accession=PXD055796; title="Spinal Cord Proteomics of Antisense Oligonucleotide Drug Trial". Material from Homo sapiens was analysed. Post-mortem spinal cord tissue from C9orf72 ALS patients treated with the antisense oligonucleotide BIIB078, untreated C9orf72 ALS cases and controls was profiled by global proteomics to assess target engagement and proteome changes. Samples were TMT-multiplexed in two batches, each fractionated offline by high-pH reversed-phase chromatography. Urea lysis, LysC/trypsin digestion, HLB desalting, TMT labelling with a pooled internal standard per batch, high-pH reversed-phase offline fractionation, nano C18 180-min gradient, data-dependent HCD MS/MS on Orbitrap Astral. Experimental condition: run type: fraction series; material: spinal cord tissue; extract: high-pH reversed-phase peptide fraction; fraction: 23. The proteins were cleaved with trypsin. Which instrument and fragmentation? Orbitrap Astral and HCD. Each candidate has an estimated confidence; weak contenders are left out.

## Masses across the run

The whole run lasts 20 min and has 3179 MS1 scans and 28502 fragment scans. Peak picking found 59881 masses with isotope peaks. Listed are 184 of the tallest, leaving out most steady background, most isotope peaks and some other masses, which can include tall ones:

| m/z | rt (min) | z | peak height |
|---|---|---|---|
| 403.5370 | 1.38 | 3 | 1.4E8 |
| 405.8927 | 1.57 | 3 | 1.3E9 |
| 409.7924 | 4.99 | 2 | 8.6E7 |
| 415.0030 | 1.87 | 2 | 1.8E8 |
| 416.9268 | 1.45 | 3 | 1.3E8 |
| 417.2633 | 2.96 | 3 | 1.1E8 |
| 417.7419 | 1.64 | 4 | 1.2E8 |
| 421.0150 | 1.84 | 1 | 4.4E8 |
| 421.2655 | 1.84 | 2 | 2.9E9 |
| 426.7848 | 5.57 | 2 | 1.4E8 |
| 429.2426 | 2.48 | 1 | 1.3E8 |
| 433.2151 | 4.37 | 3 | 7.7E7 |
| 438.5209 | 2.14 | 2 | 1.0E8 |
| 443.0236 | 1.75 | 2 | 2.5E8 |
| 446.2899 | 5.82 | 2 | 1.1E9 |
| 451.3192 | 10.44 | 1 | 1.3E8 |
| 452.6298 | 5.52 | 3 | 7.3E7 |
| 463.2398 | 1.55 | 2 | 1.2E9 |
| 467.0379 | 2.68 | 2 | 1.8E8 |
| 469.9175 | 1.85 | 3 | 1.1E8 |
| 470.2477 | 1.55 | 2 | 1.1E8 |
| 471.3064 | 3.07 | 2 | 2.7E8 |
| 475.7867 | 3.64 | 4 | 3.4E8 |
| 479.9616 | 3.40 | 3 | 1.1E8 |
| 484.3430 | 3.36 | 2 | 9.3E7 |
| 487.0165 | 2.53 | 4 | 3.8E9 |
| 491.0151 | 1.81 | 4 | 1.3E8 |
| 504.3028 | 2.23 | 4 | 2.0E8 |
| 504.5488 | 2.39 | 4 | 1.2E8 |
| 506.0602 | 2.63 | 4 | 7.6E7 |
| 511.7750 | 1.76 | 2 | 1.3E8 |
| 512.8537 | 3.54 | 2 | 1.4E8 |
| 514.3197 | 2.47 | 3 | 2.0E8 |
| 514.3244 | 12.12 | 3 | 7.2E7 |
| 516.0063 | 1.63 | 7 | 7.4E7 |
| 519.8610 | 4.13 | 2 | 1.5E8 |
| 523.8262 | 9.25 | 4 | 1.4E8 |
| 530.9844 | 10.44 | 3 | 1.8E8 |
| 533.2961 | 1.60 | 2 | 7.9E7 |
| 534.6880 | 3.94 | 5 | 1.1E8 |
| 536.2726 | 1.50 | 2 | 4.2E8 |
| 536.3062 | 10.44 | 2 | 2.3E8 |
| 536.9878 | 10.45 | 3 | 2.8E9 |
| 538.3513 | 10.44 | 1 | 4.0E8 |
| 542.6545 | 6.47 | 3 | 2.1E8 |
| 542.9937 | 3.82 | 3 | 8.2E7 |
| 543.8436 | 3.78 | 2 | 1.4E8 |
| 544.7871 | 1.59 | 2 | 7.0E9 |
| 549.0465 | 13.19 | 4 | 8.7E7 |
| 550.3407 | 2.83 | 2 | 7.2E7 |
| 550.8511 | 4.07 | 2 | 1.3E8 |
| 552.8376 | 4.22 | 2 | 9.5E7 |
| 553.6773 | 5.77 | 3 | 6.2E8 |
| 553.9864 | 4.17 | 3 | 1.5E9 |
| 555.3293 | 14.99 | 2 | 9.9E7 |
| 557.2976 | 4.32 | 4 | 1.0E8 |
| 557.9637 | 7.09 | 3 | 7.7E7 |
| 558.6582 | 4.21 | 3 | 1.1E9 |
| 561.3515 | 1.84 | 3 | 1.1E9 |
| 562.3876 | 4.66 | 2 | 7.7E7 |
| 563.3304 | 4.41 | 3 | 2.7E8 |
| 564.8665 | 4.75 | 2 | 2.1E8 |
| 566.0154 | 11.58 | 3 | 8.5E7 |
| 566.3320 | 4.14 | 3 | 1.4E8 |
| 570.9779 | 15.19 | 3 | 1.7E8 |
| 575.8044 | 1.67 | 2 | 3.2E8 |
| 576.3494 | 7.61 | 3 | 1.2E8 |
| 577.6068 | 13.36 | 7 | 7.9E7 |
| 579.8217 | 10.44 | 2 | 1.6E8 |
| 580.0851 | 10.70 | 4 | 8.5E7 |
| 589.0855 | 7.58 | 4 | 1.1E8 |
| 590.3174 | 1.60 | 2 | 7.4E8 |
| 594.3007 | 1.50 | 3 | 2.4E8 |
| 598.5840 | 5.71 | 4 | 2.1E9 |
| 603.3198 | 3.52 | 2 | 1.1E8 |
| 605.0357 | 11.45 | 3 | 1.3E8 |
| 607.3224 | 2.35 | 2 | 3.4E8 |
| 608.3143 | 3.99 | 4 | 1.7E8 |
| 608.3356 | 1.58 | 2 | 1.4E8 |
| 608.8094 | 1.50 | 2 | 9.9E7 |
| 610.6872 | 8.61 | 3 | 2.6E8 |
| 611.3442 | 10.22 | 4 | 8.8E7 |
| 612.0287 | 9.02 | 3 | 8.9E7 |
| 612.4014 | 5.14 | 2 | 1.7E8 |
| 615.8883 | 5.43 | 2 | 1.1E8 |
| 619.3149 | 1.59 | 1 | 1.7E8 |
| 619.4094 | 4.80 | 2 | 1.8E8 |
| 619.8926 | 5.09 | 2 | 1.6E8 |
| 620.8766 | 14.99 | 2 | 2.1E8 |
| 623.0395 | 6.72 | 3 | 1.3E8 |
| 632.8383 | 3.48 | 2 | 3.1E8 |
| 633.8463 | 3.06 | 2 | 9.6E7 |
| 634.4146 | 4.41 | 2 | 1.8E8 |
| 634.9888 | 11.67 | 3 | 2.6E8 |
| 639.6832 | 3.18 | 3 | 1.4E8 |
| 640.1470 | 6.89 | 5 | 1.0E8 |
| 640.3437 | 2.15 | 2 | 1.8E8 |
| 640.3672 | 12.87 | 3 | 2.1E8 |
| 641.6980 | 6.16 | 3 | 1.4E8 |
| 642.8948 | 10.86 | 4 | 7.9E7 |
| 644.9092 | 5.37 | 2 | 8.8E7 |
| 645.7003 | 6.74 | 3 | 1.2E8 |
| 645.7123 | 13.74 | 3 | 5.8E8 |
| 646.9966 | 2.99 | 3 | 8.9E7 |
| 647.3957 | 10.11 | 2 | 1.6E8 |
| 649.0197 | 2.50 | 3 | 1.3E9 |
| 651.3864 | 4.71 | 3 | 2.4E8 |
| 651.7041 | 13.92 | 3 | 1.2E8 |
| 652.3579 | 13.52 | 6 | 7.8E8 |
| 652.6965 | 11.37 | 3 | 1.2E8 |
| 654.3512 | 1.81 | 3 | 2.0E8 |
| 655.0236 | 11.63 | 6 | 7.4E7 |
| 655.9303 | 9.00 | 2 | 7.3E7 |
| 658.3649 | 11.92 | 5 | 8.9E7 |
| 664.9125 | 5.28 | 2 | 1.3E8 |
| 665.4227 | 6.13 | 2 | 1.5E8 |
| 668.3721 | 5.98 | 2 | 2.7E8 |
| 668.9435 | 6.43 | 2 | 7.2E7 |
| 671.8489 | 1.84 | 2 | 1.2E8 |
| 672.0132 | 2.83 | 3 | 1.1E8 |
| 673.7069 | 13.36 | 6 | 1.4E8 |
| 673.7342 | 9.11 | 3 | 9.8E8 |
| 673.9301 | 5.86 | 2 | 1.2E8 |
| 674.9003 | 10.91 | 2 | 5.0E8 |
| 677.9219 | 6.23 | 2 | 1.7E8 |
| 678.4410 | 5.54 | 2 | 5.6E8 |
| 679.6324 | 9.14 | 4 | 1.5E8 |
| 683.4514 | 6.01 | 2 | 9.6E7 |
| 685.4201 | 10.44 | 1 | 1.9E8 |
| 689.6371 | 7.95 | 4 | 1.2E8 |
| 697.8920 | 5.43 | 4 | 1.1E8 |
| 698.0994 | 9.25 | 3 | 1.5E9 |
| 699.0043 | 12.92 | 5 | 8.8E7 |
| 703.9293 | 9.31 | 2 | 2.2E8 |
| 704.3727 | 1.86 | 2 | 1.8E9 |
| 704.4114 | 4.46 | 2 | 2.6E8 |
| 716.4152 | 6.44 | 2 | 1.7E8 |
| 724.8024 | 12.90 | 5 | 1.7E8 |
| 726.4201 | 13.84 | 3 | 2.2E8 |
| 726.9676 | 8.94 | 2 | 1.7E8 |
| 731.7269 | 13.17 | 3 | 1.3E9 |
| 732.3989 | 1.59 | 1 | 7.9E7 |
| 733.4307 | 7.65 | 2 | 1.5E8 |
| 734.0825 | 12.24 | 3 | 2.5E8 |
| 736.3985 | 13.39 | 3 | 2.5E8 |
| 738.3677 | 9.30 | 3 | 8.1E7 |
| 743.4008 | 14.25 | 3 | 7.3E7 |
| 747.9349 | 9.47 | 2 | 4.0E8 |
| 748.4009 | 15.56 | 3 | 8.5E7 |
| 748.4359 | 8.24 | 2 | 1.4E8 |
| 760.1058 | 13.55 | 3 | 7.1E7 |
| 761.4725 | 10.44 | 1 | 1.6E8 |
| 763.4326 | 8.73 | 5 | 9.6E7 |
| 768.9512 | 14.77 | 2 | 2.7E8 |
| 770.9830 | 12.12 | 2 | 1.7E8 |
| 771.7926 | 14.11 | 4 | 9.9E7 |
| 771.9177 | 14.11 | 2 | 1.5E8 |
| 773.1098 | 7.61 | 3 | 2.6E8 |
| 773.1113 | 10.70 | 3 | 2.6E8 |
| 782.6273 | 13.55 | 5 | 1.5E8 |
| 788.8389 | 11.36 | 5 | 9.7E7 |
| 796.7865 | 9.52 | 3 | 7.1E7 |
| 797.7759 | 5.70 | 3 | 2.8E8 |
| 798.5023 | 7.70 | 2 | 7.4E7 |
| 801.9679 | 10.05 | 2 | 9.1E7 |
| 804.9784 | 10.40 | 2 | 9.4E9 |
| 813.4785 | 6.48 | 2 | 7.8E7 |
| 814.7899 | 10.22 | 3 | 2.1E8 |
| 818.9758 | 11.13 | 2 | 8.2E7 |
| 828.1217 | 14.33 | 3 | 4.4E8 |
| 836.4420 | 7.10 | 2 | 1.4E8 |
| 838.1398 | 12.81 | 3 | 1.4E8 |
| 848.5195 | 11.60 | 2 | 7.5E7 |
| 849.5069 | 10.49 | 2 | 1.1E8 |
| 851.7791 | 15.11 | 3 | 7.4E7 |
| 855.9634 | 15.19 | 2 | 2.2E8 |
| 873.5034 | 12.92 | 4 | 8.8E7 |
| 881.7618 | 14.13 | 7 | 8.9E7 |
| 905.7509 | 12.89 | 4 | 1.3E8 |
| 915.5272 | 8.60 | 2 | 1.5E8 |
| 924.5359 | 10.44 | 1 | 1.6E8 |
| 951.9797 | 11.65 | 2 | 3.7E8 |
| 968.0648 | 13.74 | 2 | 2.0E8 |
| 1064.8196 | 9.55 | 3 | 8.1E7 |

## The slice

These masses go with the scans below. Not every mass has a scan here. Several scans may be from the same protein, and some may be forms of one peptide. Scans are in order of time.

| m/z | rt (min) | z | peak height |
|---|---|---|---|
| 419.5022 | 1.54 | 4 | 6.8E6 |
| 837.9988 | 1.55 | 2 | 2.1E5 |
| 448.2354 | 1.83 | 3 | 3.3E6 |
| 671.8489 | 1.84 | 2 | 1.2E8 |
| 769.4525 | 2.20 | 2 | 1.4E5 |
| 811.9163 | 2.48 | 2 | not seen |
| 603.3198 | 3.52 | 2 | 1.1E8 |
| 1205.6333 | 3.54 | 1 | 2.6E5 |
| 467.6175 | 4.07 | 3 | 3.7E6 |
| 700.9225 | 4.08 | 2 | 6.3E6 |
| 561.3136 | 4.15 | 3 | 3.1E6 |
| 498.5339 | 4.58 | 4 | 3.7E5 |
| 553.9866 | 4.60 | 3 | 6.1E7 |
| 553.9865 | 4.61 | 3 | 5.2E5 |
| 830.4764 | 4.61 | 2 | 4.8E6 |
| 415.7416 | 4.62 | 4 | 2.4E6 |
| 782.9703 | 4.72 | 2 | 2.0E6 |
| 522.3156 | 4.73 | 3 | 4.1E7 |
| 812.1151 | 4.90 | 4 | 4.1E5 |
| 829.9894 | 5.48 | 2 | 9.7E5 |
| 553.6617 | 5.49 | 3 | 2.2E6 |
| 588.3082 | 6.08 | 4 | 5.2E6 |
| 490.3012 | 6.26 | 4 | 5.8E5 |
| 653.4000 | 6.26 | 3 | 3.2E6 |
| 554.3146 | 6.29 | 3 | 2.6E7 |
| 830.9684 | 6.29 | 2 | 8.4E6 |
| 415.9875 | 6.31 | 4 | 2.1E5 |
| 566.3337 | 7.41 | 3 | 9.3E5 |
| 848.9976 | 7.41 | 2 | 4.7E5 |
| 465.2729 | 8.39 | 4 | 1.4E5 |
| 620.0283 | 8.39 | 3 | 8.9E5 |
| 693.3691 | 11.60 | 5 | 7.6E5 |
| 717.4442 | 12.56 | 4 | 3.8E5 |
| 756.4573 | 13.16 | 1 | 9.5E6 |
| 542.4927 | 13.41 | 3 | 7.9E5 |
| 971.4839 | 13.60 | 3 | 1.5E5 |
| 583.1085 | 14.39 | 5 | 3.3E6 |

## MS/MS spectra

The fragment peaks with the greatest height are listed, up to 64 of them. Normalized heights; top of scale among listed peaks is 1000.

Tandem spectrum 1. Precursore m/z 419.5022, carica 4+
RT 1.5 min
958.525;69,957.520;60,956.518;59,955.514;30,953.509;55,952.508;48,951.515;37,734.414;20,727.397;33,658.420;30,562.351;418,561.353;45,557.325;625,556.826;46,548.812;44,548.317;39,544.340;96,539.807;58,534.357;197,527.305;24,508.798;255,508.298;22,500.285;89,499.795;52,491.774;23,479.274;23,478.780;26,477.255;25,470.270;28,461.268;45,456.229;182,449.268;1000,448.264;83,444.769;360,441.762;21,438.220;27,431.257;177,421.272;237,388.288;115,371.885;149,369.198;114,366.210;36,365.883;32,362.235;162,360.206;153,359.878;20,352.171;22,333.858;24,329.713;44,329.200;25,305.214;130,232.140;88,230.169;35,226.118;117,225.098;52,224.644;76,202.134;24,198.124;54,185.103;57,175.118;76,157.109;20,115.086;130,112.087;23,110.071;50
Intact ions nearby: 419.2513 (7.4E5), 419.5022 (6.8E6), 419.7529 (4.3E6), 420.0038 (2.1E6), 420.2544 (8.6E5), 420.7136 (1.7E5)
Top candidate: [TMTpro]-GSLPQK[TMTpro]SHGR, 99%
Source protein: Myelin basic protein (MBP, P02686)
Annotated peaks: 449.268 = b2 | 557.325 = y7++ | 562.351 = b3 | 444.769 = y5++ | 508.798 = y6++ | 421.272 = a2 | 534.357 = a3 | 456.229 = y4 | 431.257 = b2-H2O | 362.235 = b1 | 371.885 = y7+++ | 305.214 = tag ion | 226.118 = PQ internal | 369.198 = y3 | 544.340 = b3-H2O | 500.285 = y6-NH3++ | 232.140 = y2 | 175.118 = y1 | 185.103 = y3++ | 198.124 = PQ-CO internal | 499.795 = y6-H2O++ | 225.098 = SH internal | 110.071 = immonium H | 548.812 = y7-NH3++ | 548.317 = y7-H2O++ | 658.420 = PQK[TMTpro] internal | 438.220 = y4-H2O | 112.087 = immonium R-NH3 | 352.171 = y3-NH3 | 157.109 = y1-H2O

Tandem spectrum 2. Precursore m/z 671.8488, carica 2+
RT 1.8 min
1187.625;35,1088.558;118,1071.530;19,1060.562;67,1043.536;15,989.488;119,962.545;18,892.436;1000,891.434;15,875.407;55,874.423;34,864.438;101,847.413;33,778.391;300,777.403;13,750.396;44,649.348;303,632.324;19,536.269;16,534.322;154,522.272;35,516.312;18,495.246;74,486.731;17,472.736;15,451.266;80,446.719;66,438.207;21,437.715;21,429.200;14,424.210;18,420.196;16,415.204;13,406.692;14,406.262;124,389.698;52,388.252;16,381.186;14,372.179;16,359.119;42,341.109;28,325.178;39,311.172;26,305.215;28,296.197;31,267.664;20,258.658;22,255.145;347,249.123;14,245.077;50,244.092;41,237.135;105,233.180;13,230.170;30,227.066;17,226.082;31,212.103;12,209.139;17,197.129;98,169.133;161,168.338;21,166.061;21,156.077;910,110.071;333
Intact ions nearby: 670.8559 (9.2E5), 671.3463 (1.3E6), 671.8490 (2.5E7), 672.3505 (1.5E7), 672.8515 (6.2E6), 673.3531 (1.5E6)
Top candidate: [TMTpro]-TQDENPVVH, 99%
Source protein: Myelin basic protein (MBP, P02686)
Annotated peaks: 892.436 = b5 | 156.077 = y1 | 255.145 = y2 | 110.071 = immonium H | 649.348 = b3 | 778.391 = b4 | 169.133 = PV-CO internal | 534.322 = b2 | 406.262 = b1 | 989.488 = b6 | 1088.558 = b7 | 237.135 = y2-H2O | 864.438 = a5 | 197.129 = PV internal | 451.266 = y4 | 1060.562 = a7 | 875.407 = b5-NH3 | 245.077 = DE internal | 750.396 = a4 | 359.119 = DEN internal | 244.092 = QD internal | 1187.625 = b8 | 874.423 = b5-H2O | 296.197 = PVV internal | 305.215 = tag ion | 341.109 = DEN-H2O internal | 311.172 = NPV internal | 1071.530 = b7-NH3 | 632.324 = b3-NH3 | 516.312 = b2-H2O | 227.066 = DE-H2O internal | 212.103 = NP internal

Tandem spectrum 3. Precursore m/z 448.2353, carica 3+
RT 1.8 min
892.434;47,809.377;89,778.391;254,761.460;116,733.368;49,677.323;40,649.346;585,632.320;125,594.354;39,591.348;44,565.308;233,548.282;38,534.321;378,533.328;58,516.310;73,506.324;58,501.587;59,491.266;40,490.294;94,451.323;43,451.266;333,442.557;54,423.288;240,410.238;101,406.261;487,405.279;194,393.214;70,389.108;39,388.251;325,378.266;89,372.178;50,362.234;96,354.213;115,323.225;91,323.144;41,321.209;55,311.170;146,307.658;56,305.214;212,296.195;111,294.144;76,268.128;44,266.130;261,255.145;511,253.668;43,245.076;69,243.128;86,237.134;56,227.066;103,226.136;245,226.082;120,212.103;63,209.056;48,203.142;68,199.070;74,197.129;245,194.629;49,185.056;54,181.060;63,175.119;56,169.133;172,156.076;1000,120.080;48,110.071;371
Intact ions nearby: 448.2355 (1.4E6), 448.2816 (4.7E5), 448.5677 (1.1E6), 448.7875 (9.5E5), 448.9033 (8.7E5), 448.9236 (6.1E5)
Same neutral mass as scan 2, at another charge and at about the same time. The peaks in common include scan 2's b1, b2, b3, b4, b5, y1, y2 and y4.
Top candidate: [TMTpro]-TQDENPVVH, 99%
Source protein: Myelin basic protein (MBP, P02686)
Annotated peaks: 156.076 = y1 | 649.346 = b3 | 255.145 = y2 | 406.261 = b1 | 534.321 = b2 | 110.071 = immonium H | 451.266 = y4 | 778.391 = b4 | 226.136 = y4++ | 197.129 = PV internal | 565.308 = y5 | 305.214 = tag ion | 169.133 = PV-CO internal | 311.170 = NPV internal | 632.320 = b3-NH3 | 354.213 = y3 | 296.195 = PVV internal | 227.066 = DE-H2O internal | 410.238 = NPVV internal | 378.266 = a1 | 809.377 = y7 | 516.310 = b2-H2O | 245.076 = DE internal | 212.103 = NP internal | 506.324 = a2 | 237.134 = y2-H2O | 442.557 = parent-NH3+++ | 892.434 = b5 | 677.323 = y6-NH3 | 548.282 = y5-NH3

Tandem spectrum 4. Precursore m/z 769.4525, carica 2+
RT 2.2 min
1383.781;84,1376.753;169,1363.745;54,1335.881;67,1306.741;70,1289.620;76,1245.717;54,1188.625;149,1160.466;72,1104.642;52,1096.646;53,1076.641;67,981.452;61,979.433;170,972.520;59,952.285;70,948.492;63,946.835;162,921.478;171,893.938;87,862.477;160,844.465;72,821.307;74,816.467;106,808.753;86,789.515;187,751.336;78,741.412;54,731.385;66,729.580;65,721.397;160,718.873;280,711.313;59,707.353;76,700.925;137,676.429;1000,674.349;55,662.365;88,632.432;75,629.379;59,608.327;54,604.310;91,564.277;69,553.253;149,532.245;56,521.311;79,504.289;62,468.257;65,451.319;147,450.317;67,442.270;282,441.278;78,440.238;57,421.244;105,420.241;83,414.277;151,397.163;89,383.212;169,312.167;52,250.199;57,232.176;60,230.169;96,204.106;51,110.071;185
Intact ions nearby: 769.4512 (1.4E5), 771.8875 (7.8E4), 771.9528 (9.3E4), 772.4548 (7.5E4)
Top candidate: [TMTpro]-HYGSLPQK[TMTpro], 95%
Source protein: Myelin basic protein (MBP, P02686)
Annotated peaks: 676.429 = y3 | 442.270 = b1 | 789.515 = y4 | 110.071 = immonium H | 862.477 = b5 | 414.277 = a1 | 451.319 = y1 | 662.365 = b3 | 844.465 = b5-H2O | 731.385 = b4-H2O | 1096.646 = y7

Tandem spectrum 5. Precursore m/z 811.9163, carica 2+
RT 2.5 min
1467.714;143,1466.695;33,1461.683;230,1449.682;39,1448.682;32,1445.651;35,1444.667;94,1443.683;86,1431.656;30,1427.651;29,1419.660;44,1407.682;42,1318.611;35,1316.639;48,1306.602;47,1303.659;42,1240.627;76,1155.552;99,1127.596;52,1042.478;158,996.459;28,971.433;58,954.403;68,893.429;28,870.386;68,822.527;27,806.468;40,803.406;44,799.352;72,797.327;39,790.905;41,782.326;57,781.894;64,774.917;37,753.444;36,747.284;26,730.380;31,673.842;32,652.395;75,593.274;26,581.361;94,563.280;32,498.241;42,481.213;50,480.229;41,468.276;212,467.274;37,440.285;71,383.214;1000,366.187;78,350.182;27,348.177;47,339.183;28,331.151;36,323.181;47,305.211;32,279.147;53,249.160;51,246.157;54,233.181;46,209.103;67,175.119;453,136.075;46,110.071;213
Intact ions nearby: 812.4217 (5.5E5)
Top candidate: [TMTpro]-YLATAST[Dehydrated]MDHAR, 50% / [TMTpro]-YLATAS[Dehydrated]TMDHAR, 35%
Source protein: Myelin basic protein (MBP, P02686)
Annotated peaks for the leading candidate: 383.214 = y3 | 175.119 = y1 | 110.071 = immonium H | 468.276 = b1 | 1042.478 = y10 | 1155.552 = y11 | 581.361 = b2 | 366.187 = y3-NH3 | 1240.627 = b9 | 652.395 = b3 | 799.352 = y7 | 440.285 = a1 | 870.386 = y8 | 954.403 = y9-NH3 | 209.103 = HA internal | 971.433 = y9 | 782.326 = y7-NH3 | 246.157 = y2 | 481.213 = y4-NH3 | 136.075 = immonium Y | 803.406 = parent-NH3++ | 498.241 = y4 | 480.229 = y4-H2O | 806.468 = b5-H2O | 753.444 = b4 | 305.211 = tag ion

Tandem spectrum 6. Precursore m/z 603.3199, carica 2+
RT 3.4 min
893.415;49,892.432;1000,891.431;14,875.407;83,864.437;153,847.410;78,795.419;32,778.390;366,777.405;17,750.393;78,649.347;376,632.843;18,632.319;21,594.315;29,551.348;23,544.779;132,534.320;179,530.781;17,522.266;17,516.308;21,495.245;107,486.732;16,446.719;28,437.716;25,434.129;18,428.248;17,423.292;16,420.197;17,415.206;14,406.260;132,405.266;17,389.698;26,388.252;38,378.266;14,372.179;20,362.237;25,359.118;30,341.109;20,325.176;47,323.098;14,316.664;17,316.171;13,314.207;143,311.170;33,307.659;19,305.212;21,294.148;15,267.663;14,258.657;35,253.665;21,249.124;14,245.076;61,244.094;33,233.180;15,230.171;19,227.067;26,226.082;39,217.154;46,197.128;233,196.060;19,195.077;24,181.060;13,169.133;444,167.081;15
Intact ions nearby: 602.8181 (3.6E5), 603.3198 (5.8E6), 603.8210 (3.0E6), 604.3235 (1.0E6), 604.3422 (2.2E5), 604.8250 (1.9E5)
Compared with scan 2, the neutral mass is about 137.06 Da lighter. The peaks in common include that scan's b1, b2, b3, b4 and b5. Moved by the same mass: scan 2's y4 to 314.207 (y3 here).
Top candidate: [TMTpro]-TQDENPVV, 99%
Source protein: Myelin basic protein (MBP, P02686)
Annotated peaks: 892.432 = b5 | 169.133 = PV-CO internal | 649.347 = b3 | 778.390 = b4 | 197.128 = PV internal | 534.320 = b2 | 864.437 = a5 | 314.207 = y3 | 406.260 = b1 | 875.407 = b5-NH3 | 750.393 = a4 | 245.076 = DE internal | 217.154 = y2 | 311.170 = NPV internal | 244.094 = QD internal | 359.118 = DEN internal | 594.315 = parent-H2O++ | 227.067 = DE-H2O internal | 305.212 = tag ion | 516.308 = b2-H2O | 632.319 = b3-NH3 | 341.109 = DEN-H2O internal | 428.248 = y4 | 378.266 = a1

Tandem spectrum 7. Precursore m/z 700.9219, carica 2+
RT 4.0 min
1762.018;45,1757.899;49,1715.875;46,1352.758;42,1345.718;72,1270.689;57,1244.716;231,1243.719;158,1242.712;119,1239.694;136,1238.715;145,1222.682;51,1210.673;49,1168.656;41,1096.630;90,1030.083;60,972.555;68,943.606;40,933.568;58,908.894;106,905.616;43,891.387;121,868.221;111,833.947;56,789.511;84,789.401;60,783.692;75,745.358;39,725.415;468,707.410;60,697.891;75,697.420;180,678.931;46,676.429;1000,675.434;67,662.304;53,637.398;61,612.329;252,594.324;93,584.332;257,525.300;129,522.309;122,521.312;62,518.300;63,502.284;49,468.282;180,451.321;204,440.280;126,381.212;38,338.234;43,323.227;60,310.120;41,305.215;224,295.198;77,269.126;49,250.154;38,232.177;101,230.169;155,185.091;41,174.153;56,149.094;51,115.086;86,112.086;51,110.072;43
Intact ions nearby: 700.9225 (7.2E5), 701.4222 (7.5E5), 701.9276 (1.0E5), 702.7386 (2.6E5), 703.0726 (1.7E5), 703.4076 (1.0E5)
Compared with scan 4, the neutral mass is about 137.06 Da lighter. Shared peaks include that scan's y1, y3 and y4. Moved by the same mass: that scan's b3 to 525.300 (b2 here), b5 to 725.415 (b4 here).
Top candidate: [TMTpro]-YGSLPQK[TMTpro], 95%
Source protein: Myelin basic protein (MBP, P02686)
Annotated peaks: 676.429 = y3 | 725.415 = b4 | 584.332 = a3 | 612.329 = b3 | 305.215 = tag ion | 451.321 = y1 | 468.282 = b1 | 697.420 = a4 | 525.300 = b2 | 440.280 = a1 | 594.324 = b3-H2O | 789.511 = y4 | 707.410 = b4-H2O | 933.568 = y6

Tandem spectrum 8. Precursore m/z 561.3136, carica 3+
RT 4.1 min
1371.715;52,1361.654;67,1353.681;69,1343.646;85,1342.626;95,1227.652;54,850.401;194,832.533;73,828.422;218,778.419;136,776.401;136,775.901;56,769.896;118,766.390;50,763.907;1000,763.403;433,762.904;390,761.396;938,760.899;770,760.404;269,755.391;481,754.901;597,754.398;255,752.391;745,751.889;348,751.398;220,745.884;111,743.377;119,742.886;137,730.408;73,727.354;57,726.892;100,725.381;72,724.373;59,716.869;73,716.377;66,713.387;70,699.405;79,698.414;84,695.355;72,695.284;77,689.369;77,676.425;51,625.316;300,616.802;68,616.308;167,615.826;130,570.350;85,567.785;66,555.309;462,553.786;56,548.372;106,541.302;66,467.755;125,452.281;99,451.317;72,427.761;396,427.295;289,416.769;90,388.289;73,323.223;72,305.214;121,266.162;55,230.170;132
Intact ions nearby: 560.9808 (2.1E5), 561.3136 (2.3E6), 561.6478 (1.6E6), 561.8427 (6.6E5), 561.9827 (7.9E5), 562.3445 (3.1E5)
Top candidate: [TMTpro]-FFGGDRGAPK[TMTpro] with a sodium ion in place of a proton (+21.982 Da) (unlocalised), 40%
Source protein: Myelin basic protein (MBP, P02686), if the peptide is right
Annotated peaks: 555.309 = parent-H2O+++ | 850.401 = b5 | 616.308 = b9++ | 615.826 = y9++ | 305.214 = tag ion | 548.372 = y2 | 452.281 = b1 | 416.769 = y5++ | 832.533 = y5 | 451.317 = y1 | 713.387 = b4 | 567.785 = b8++ | 676.425 = y4

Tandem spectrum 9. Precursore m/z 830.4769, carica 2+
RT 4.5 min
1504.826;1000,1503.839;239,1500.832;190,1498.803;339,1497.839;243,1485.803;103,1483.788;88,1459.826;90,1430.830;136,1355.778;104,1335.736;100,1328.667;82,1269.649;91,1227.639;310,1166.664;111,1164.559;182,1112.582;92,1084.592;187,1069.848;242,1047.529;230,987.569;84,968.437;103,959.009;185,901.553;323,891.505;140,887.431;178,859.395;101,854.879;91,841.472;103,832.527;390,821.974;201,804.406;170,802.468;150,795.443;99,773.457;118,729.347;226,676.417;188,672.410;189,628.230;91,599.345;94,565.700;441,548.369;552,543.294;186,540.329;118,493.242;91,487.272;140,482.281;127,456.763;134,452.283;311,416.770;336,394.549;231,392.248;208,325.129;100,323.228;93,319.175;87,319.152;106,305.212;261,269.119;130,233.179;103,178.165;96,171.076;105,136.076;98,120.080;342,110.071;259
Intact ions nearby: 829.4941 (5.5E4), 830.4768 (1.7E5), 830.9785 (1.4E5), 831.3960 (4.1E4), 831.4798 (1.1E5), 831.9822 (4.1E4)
Top candidate: [TMTpro]-FFGGDRGAPK[TMTpro], 90%
Source protein: Myelin basic protein (MBP, P02686)
Annotated peaks: 548.369 = y2 | 832.527 = y5 | 120.080 = immonium F | 416.770 = y5++ | 452.283 = b1 | 305.212 = tag ion | 821.974 = parent-NH3++ | 599.345 = b2 | 1112.582 = b8 | 987.569 = y7-NH3

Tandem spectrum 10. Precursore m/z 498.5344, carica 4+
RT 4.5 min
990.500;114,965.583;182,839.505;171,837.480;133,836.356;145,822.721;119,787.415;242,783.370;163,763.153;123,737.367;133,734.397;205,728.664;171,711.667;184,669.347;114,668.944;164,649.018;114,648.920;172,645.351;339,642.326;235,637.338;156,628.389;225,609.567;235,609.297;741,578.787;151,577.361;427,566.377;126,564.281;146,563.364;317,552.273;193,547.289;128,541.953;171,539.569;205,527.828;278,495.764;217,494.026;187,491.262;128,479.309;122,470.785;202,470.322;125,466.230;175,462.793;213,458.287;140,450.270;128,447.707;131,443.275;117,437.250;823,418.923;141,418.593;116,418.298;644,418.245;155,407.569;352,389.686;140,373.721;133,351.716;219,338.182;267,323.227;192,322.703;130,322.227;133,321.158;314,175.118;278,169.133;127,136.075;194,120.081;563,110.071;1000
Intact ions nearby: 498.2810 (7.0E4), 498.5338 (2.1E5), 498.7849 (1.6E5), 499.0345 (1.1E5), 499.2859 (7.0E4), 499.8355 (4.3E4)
Top candidate: [TMTpro]-LFHVRPVTQGDVYR, 99%
Source protein: Rho-associated protein kinase 1 (ROCK1, Q13464)
Annotated peaks: 110.071 = immonium H | 437.250 = y3 | 609.297 = y5 | 418.298 = b1 | 120.081 = immonium F | 577.361 = b7++ | 645.351 = y11++ | 321.158 = y2-NH3 | 527.828 = b6++ | 175.118 = y1 | 338.182 = y2 | 787.415 = y13++ | 351.716 = b3++ | 470.785 = b5-NH3++ | 136.075 = immonium Y | 552.273 = y4 | 494.026 = parent-H2O++++ | 418.923 = b8+++

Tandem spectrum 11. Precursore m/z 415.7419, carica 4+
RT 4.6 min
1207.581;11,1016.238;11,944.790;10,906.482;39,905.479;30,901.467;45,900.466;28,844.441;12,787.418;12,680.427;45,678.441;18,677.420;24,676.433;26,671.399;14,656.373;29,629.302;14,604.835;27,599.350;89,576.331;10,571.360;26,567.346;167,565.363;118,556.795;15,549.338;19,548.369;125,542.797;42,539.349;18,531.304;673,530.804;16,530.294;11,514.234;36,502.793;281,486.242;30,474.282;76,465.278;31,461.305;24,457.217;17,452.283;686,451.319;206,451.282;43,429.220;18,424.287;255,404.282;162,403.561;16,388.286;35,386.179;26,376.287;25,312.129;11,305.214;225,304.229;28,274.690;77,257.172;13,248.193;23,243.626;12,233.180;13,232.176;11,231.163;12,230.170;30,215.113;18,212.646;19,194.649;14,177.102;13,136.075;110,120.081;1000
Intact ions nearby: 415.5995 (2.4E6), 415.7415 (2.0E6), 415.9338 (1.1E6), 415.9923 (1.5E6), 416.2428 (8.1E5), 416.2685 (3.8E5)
Same neutral mass as scan 9, at another charge and at about the same time. Shared peaks include scan 9's b1, b2 and y2.
Top candidate: [TMTpro]-FFGGDRGAPK[TMTpro], 99%
Source protein: Myelin basic protein (MBP, P02686)
Annotated peaks: 120.081 = immonium F | 452.283 = b1 | 531.304 = y8++ | 502.793 = y7++ | 424.287 = a1 | 305.214 = tag ion | 451.319 = y1 | 548.369 = y2 | 599.350 = b2 | 274.690 = y2++ | 474.282 = y6++ | 465.278 = y6-H2O++ | 656.373 = b3 | 604.835 = y9++ | 386.179 = GGDR internal | 571.360 = a2 | 676.433 = y4 | 403.561 = y9+++ | 556.795 = b8++

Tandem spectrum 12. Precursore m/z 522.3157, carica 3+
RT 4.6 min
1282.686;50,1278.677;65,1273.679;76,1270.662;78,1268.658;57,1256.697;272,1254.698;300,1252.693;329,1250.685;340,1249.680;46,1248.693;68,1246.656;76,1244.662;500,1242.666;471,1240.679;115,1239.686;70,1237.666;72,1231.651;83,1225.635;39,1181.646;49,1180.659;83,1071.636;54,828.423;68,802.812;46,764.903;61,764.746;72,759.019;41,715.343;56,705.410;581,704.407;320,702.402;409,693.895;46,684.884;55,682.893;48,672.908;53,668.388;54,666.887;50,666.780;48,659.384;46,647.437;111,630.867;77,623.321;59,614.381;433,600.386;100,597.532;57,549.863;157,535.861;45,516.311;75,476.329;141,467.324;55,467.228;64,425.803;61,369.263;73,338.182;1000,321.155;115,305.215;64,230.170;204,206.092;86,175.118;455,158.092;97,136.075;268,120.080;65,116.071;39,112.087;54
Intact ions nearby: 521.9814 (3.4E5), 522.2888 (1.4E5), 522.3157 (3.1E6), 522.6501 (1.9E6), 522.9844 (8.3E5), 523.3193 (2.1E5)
Top candidate: [TMTpro]-K[TMTpro]LTFEYR, 99%
Source protein: Serine/threonine-protein phosphatase 2A activator (PTPA, Q15257)
Annotated peaks: 338.182 = y2 | 175.118 = y1 | 614.381 = b5++ | 136.075 = immonium Y | 549.863 = b4++ | 476.329 = b3++ | 321.155 = y2-NH3 | 158.092 = y1-NH3 | 516.311 = parent-H2O+++ | 369.263 = b1++ | 828.423 = y6 | 120.080 = immonium F | 467.228 = y3 | 305.215 = tag ion | 425.803 = b2++ | 715.343 = y5 | 467.324 = b3-H2O++ | 112.087 = immonium R-NH3

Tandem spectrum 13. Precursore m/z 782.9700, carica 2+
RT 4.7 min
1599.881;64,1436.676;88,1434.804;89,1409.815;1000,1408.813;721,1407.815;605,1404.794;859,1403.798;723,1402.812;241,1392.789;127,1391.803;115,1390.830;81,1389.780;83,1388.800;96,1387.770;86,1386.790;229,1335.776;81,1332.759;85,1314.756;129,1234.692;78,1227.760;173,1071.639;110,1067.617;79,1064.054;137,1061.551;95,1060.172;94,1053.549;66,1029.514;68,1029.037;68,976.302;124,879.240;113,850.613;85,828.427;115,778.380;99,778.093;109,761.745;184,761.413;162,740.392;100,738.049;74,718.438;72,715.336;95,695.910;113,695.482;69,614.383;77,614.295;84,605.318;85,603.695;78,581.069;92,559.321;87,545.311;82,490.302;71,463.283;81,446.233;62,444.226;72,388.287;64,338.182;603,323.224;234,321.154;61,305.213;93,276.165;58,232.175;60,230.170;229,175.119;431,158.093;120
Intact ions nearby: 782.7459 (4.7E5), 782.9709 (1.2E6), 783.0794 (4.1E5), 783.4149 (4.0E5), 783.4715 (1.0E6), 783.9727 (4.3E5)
The same neutral mass as scan 12, in a different charge state and at about the same time. Shared peaks include that scan's b5++, y1, y2, y5 and y6.
Top candidate: [TMTpro]-K[TMTpro]LTFEYR, 95%
Source protein: Serine/threonine-protein phosphatase 2A activator (PTPA, Q15257)
Annotated peaks: 338.182 = y2 | 175.119 = y1 | 1227.760 = b5 | 158.093 = y1-NH3 | 828.427 = y6 | 695.910 = b6++ | 715.336 = y5 | 305.213 = tag ion | 850.613 = b2 | 614.295 = y4 | 1390.830 = b6 | 614.383 = b5++ | 321.154 = y2-NH3

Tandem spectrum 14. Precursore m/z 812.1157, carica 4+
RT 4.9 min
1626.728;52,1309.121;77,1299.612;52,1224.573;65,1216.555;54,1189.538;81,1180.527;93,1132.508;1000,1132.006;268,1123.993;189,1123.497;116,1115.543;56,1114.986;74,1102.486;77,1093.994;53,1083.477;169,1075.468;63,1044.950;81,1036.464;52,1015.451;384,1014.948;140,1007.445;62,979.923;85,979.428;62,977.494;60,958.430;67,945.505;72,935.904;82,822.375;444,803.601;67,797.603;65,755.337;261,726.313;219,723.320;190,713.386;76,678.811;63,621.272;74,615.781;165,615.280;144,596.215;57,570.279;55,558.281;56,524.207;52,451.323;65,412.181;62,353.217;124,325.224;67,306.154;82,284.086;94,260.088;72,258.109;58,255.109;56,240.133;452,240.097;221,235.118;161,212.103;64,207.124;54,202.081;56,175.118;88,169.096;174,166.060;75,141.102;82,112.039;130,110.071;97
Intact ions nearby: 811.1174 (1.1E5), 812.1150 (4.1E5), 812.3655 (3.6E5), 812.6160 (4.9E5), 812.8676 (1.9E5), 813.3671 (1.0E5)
Top candidate: [Acetyl]-SQGDSNPAAIPHAAEDIQGDDRWMSQHNR, 90%
Source protein: Platelet-activating factor acetylhydrolase IB subunit alpha2 (PAFAH1B2, P68402)
Annotated peaks: 240.133 = PAA internal | 1132.006 = y19++ | 240.097 = b2-H2O | 1123.993 = y19-NH3++ M+1 | 1083.477 = y18++ | 615.781 = y9++ M+1 | 615.280 = y9++ | 1014.948 = y17++ | 353.217 = PAAI internal | 1123.497 = y19-NH3++ | 110.071 = immonium H | 175.118 = y1 | 979.923 = y16++ M+1 | 306.154 = PHA internal | 260.088 = GDS internal | 958.430 = y7 | 979.428 = y16++ | 258.109 = b2

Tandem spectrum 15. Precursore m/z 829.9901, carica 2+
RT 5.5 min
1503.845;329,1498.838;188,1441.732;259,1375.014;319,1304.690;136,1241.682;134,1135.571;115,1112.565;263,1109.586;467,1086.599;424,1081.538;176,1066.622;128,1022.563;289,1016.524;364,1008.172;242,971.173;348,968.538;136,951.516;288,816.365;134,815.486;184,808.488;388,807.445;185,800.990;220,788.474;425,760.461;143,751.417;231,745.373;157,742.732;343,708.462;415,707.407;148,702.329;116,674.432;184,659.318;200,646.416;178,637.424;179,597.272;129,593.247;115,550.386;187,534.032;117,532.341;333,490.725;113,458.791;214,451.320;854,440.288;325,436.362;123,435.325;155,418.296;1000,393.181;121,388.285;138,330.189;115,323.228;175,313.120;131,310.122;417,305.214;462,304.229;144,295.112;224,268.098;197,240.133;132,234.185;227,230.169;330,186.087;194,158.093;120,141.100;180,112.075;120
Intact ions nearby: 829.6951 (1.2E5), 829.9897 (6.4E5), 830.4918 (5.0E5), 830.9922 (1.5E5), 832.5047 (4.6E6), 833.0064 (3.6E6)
Top candidate: [TMTpro]-INAANYASVK[TMTpro], 99%
Source protein: Putative protein-lysine deacylase ABHD14B (ABHD14B, Q96IU4)
Annotated peaks: 418.296 = b1 | 451.320 = y1 | 1109.586 = b8 | 305.214 = tag ion | 788.474 = b5 | 708.462 = y4 | 532.341 = b2 | 1022.563 = b7 | 951.516 = b6 | 550.386 = y2 | 637.424 = y3 | 760.461 = a5 | 968.538 = y6-NH3 | 1241.682 = y9

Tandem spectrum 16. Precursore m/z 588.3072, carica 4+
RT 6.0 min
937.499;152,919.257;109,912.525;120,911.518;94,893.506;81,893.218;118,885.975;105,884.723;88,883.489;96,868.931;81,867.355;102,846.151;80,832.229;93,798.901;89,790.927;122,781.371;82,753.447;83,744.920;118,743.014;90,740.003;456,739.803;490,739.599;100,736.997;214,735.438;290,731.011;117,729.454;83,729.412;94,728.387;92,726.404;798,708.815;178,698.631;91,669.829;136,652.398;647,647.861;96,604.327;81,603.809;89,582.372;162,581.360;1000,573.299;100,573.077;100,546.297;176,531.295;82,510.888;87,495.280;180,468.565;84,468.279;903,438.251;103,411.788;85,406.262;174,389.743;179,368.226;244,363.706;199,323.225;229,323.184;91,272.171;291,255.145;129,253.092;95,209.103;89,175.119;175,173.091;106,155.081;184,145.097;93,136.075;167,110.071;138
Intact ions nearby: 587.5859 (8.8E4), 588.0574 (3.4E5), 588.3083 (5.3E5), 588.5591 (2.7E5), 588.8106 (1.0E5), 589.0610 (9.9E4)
Top candidate: [TMTpro]-YLATASTMDHARHGFLPR isolated at M+2, 80%
Source protein: Myelin basic protein (MBP, P02686), if the peptide is right
Annotated peaks: 581.360 = b2 | 468.279 = b1 | 726.404 = y6 | 652.398 = b3 | 272.171 = y2 | 735.438 = b4-H2O | 368.226 = y3-NH3 | 363.706 = y6++ | 155.081 = AT-H2O internal | 175.119 = y1 | 136.075 = immonium Y | 110.071 = immonium H | 255.145 = y2-NH3 | 912.525 = b6 M+1 | 173.091 = AT internal | 253.092 = DH internal | 911.518 = b6 | 145.097 = AT-CO internal | 209.103 = HA internal | 753.447 = b4 | 893.506 = b6-H2O

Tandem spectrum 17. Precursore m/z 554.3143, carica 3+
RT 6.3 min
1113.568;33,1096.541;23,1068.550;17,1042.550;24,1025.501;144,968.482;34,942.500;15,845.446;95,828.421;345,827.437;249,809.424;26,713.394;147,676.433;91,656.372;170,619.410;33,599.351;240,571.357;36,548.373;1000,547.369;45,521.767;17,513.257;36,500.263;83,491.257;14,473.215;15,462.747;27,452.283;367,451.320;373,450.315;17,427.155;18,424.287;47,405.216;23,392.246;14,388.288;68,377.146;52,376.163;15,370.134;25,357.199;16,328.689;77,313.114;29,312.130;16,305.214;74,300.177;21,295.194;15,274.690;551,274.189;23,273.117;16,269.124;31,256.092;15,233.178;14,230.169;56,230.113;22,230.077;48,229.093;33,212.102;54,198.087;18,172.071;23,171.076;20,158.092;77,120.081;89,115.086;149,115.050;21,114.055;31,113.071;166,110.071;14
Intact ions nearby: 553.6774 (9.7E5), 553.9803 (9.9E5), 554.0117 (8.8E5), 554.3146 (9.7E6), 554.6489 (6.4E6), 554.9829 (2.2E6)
Against scan 9, this peptide measures about 0.98 Da heavier. The peaks in common include scan 9's b1, b2 and y2. Shifted by that mass: scan 9's b8 to 1113.568.
Top candidate: [TMTpro]-FFGGDR[Deamidated]GAPK[TMTpro], 90%
Source protein: Myelin basic protein (MBP, P02686)
Annotated peaks: 548.373 = y2 | 274.690 = y2++ | 451.320 = y1 | 452.283 = b1 | 828.421 = b5 | 599.351 = b2 | 656.372 = b3 | 713.394 = b4 | 1025.501 = b7-NH3 | 676.433 = y4 | 120.081 = immonium F | 305.214 = tag ion | 377.146 = FGGD internal | 230.077 = GGD internal | 424.287 = a1 | 571.357 = a2 | 513.257 = b7-NH3++ | 968.482 = b6-NH3 | 1113.568 = b8 | 619.410 = y3 | 1096.541 = b8-NH3 | 115.050 = GG internal | 521.767 = b7++ | 273.117 = DR[Deamidated] internal

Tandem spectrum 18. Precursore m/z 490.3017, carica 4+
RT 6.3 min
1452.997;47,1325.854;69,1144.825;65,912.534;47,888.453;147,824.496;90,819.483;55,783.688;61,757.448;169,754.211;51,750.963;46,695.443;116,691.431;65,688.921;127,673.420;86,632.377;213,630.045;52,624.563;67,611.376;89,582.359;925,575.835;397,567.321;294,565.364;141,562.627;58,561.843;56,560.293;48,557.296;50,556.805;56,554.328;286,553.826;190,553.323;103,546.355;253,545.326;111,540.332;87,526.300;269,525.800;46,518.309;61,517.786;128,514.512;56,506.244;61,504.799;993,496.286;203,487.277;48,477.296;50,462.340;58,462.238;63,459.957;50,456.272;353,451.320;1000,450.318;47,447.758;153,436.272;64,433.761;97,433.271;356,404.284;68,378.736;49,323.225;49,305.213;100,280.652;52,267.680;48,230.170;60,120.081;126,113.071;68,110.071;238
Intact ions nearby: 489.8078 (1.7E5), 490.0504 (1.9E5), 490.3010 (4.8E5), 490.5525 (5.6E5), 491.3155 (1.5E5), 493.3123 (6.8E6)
Top candidate: [TMTpro]-QLPNHR[Deamidated]VLIMK[TMTpro], 90%
Source protein: Putative protein-lysine deacylase ABHD14B (ABHD14B, Q96IU4)
Annotated peaks: 451.320 = y1 | 582.359 = y2 | 575.835 = b7++ | 433.271 = b1 | 567.321 = b7-NH3++ | 526.300 = b6++ | 546.355 = b2 | 110.071 = immonium H | 632.377 = b8++ | 757.448 = b4 | 447.758 = b5++ | 517.786 = b6-NH3++ | 688.921 = b9++ | 695.443 = y3 | 305.213 = tag ion | 506.244 = PNHR[Deamidated] internal

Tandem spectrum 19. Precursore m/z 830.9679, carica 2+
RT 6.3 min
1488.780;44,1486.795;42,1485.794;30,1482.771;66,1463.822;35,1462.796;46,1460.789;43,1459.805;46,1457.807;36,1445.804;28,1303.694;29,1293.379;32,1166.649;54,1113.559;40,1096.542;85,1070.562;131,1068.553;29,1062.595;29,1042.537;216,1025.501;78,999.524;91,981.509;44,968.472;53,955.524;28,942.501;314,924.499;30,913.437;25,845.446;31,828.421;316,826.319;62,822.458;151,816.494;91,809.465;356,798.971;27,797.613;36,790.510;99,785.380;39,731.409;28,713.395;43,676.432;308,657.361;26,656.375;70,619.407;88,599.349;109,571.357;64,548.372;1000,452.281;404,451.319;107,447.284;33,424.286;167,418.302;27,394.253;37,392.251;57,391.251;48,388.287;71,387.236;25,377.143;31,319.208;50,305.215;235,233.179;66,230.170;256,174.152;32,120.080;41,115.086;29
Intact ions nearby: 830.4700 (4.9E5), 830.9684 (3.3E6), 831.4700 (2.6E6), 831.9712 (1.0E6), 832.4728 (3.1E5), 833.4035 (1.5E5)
Same neutral mass as scan 17, at another charge and at about the same time. The peaks in common include scan 17's b3, b4, b5, b8, y1, y2, y3 and y4.
Top candidate: [TMTpro]-FFGGDR[Deamidated]GAPK[TMTpro], 90%
Source protein: Myelin basic protein (MBP, P02686)
Annotated peaks: 548.372 = y2 | 452.281 = b1 | 828.421 = b5 | 676.432 = y4 | 305.215 = tag ion | 1042.537 = b7 | 424.286 = a1 | 822.458 = parent-NH3++ | 599.349 = b2 | 451.319 = y1 | 816.494 = y5-NH3 | 619.407 = y3 | 1096.542 = b8-NH3 | 1025.501 = b7-NH3 | 656.375 = b3 | 571.357 = a2 | 968.472 = b6-NH3 | 713.395 = b4 | 120.080 = immonium F | 1113.559 = b8 | 377.143 = FGGD internal | 1062.595 = y8

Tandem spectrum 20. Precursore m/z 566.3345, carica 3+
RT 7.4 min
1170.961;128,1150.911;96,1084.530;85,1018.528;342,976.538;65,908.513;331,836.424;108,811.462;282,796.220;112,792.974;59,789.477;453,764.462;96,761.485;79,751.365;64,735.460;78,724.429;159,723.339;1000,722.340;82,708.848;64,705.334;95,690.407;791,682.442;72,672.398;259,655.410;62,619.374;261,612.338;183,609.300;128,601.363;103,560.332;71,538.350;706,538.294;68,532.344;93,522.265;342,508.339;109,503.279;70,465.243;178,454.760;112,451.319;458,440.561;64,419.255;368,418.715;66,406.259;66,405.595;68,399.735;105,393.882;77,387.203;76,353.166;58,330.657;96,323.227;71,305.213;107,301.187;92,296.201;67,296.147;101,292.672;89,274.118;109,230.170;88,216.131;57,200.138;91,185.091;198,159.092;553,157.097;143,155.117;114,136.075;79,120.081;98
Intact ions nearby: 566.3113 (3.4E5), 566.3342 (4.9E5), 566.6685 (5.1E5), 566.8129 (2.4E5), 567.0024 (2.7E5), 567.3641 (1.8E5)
Top candidate: [TMTpro]-NISAVPSWSK[TMTpro], 99%
Source protein: Serine/threonine-protein phosphatase 2A activator (PTPA, Q15257)
Annotated peaks: 690.407 = b4 | 538.350 = y2 | 159.092 = immonium W | 451.319 = y1 | 789.477 = b5 | 419.255 = b1 | 908.513 = y5 | 811.462 = y4 | 619.374 = b3 | 672.398 = b4-H2O | 185.091 = PS internal | 724.429 = y3 | 157.097 = PS-CO internal | 454.760 = y5++ | 274.118 = SW internal | 305.213 = tag ion | 601.363 = b3-H2O | 532.344 = b2 | 761.485 = a5 | 560.332 = parent-H2O+++

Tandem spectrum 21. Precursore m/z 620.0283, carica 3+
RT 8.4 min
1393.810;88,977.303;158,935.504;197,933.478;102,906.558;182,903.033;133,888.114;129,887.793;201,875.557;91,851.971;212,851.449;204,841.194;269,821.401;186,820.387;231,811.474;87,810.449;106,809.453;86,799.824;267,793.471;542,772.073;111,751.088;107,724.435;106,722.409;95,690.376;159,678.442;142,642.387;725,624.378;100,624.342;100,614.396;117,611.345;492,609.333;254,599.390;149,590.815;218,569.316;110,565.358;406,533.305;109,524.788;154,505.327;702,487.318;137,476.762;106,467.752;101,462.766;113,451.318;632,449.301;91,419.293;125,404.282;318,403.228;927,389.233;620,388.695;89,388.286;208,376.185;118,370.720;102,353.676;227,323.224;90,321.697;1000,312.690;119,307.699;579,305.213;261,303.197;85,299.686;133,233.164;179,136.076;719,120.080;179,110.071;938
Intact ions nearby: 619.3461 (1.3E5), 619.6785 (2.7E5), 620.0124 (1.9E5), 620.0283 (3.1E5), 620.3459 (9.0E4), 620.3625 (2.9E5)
Top candidate: [TMTpro]-VTHYFIDLNK[TMTpro], 99%
Source protein: Phytanoyl-CoA hydroxylase-interacting protein (PHYHIP, Q92561)
Annotated peaks: 321.697 = b3++ | 110.071 = immonium H | 403.228 = b4++ | 642.387 = b3 | 136.076 = immonium Y | 505.327 = b2 | 451.318 = y1 | 793.471 = y4 | 565.358 = y2 | 404.282 = b1 | 305.213 = tag ion | 590.815 = b7++ | 906.558 = y5 | 120.080 = immonium F | 678.442 = y3 | 487.318 = b2-H2O | 312.690 = b3-H2O++ | 376.185 = FID internal | 614.396 = a3 | 533.305 = b6++ | 476.762 = b5++ | 467.752 = b5-H2O++ | 624.378 = b3-H2O

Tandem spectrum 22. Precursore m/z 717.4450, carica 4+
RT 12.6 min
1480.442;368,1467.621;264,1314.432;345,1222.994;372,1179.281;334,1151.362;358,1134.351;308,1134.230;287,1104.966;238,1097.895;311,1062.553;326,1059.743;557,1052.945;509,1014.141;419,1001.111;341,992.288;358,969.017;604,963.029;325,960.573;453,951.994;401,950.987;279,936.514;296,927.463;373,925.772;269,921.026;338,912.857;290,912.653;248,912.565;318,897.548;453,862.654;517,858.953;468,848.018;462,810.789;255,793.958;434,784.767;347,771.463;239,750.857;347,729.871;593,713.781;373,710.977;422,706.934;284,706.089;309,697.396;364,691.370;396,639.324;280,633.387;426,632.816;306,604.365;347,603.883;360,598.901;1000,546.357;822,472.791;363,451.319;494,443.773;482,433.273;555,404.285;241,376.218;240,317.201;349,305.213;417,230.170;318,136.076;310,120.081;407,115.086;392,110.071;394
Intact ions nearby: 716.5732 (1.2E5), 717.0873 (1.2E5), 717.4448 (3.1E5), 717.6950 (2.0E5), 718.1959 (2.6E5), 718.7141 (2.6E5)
Top candidate: [TMTpro]-QISIRGIVGVENVAELK[TMTpro]K[TMTpro] isolated at M+1, 50% / [TMTpro]-QISIRGIVGVEN[Deamidated]VAELK[TMTpro]K[TMTpro], 15%
Source protein: Glycogen phosphorylase, liver form (PYGL, P06737), if the peptide is right
Annotated peaks for the leading candidate: 598.901 = y5++ | 546.357 = b2 | 433.273 = b1 | 451.319 = y1 | 848.018 = y10++ | 897.548 = y11++ | 633.387 = b3 | 305.213 = tag ion

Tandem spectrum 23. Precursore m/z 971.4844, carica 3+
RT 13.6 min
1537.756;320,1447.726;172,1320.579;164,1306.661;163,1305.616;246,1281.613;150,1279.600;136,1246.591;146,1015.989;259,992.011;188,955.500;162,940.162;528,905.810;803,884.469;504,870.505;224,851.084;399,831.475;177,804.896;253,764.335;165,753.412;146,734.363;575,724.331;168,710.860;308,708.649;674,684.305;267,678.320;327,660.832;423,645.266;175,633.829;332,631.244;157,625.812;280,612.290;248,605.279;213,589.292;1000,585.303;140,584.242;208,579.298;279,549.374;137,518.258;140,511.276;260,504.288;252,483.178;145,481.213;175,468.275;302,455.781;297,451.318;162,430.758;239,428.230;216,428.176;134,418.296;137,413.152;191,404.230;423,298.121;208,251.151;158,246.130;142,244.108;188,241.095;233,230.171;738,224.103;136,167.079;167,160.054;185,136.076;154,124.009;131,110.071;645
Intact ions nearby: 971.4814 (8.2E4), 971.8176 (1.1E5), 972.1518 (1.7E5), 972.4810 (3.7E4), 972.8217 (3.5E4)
Top candidate: [TMTpro]-IDYGTGHEAAFAAFLC[Carbamidomethyl]C[Carbamidomethyl]LC[Carbamidomethyl]K[TMTpro], 90%
Source protein: Serine/threonine-protein phosphatase 2A activator (PTPA, Q15257)
Annotated peaks: 589.292 = b8++ | 110.071 = immonium H | 884.469 = y4 | 1537.756 = b12 | 579.298 = y6++ | 804.896 = b13++ | 451.318 = y1 | 136.076 = immonium Y | 753.412 = b4 | 418.296 = b1

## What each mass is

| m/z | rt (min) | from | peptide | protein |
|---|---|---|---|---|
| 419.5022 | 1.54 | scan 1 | [TMTpro]-GSLPQK[TMTpro]SHGR | MBP |
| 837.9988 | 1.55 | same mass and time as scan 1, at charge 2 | [TMTpro]-GSLPQK[TMTpro]SHGR | MBP |
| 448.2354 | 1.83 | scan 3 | [TMTpro]-TQDENPVVH | MBP |
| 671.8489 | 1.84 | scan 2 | [TMTpro]-TQDENPVVH | MBP |
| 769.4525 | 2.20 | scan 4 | [TMTpro]-HYGSLPQK[TMTpro] | MBP |
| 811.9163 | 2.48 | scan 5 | [TMTpro]-YLATAST[Dehydrated]MDHAR (site uncertain) | MBP |
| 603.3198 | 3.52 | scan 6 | [TMTpro]-TQDENPVV | MBP |
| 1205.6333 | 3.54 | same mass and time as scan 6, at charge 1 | [TMTpro]-TQDENPVV | MBP |
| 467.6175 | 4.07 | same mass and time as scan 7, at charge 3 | [TMTpro]-YGSLPQK[TMTpro] | MBP |
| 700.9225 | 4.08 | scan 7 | [TMTpro]-YGSLPQK[TMTpro] | MBP |
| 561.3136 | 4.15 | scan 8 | [TMTpro]-FFGGDRGAPK[TMTpro] and a sodium ion in place of a proton (+21.982 Da), position not fixed by the fragments (only a guess) | MBP, if the peptide is right |
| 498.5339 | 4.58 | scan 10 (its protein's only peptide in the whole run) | [TMTpro]-LFHVRPVTQGDVYR | ROCK1 (rests on one peptide) |
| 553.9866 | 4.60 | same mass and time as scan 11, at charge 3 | [TMTpro]-FFGGDRGAPK[TMTpro] | MBP |
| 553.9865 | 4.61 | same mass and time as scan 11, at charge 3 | [TMTpro]-FFGGDRGAPK[TMTpro] | MBP |
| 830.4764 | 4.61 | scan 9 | [TMTpro]-FFGGDRGAPK[TMTpro] | MBP |
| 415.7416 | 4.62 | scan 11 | [TMTpro]-FFGGDRGAPK[TMTpro] | MBP |
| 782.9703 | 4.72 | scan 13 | [TMTpro]-K[TMTpro]LTFEYR | PTPA |
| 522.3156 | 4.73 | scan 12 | [TMTpro]-K[TMTpro]LTFEYR | PTPA |
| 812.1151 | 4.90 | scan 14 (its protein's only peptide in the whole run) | [Acetyl]-SQGDSNPAAIPHAAEDIQGDDRWMSQHNR | PAFAH1B2 (rests on one peptide) |
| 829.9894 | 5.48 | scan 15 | [TMTpro]-INAANYASVK[TMTpro] | ABHD14B |
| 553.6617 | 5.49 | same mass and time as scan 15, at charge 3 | [TMTpro]-INAANYASVK[TMTpro] | ABHD14B |
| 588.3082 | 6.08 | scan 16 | [TMTpro]-YLATASTMDHARHGFLPR isolated at M+2 (uncertain) | MBP, if the peptide is right |
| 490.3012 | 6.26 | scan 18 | [TMTpro]-QLPNHR[Deamidated]VLIMK[TMTpro] | ABHD14B |
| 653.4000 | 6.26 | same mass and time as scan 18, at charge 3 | [TMTpro]-QLPNHR[Deamidated]VLIMK[TMTpro] | ABHD14B |
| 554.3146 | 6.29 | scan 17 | [TMTpro]-FFGGDR[Deamidated]GAPK[TMTpro] | MBP |
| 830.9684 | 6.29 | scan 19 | [TMTpro]-FFGGDR[Deamidated]GAPK[TMTpro] | MBP |
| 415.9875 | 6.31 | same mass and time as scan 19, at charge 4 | [TMTpro]-FFGGDR[Deamidated]GAPK[TMTpro] | MBP |
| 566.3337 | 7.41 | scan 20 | [TMTpro]-NISAVPSWSK[TMTpro] | PTPA |
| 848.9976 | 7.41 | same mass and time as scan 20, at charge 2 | [TMTpro]-NISAVPSWSK[TMTpro] | PTPA |
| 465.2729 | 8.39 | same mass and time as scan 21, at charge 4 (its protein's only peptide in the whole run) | [TMTpro]-VTHYFIDLNK[TMTpro] | PHYHIP (rests on one peptide) |
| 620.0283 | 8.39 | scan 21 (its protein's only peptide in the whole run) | [TMTpro]-VTHYFIDLNK[TMTpro] | PHYHIP (rests on one peptide) |
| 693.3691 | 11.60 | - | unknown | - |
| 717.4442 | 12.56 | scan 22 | [TMTpro]-QISIRGIVGVENVAELK[TMTpro]K[TMTpro] isolated at M+1 (uncertain) | PYGL, if the peptide is right |
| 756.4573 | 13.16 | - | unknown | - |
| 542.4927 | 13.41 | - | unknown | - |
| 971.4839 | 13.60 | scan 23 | [TMTpro]-IDYGTGHEAAFAAFLC[Carbamidomethyl]C[Carbamidomethyl]LC[Carbamidomethyl]K[TMTpro] | PTPA |
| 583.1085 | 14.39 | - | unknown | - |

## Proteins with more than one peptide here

- Scans 1, 2, 3, 4, 5, 6, 7, 9, 11, 17 and 19: 7 peptides of Myelin basic protein (MBP, P02686). These scans cover residues 148-159, 178-187 and 202-222 of its 304 residues. Scans 8 and 16 may belong here too.
- Scans 12, 13, 20 and 23: 3 peptides of Serine/threonine-protein phosphatase 2A activator (PTPA, Q15257). These scans cover residues 63-69, 184-203 and 312-321 of its 358 residues.
- Scans 15 and 18: 2 peptides of Putative protein-lysine deacylase ABHD14B (ABHD14B, Q96IU4). These scans cover residues 142-151 and 174-184 of its 210 residues.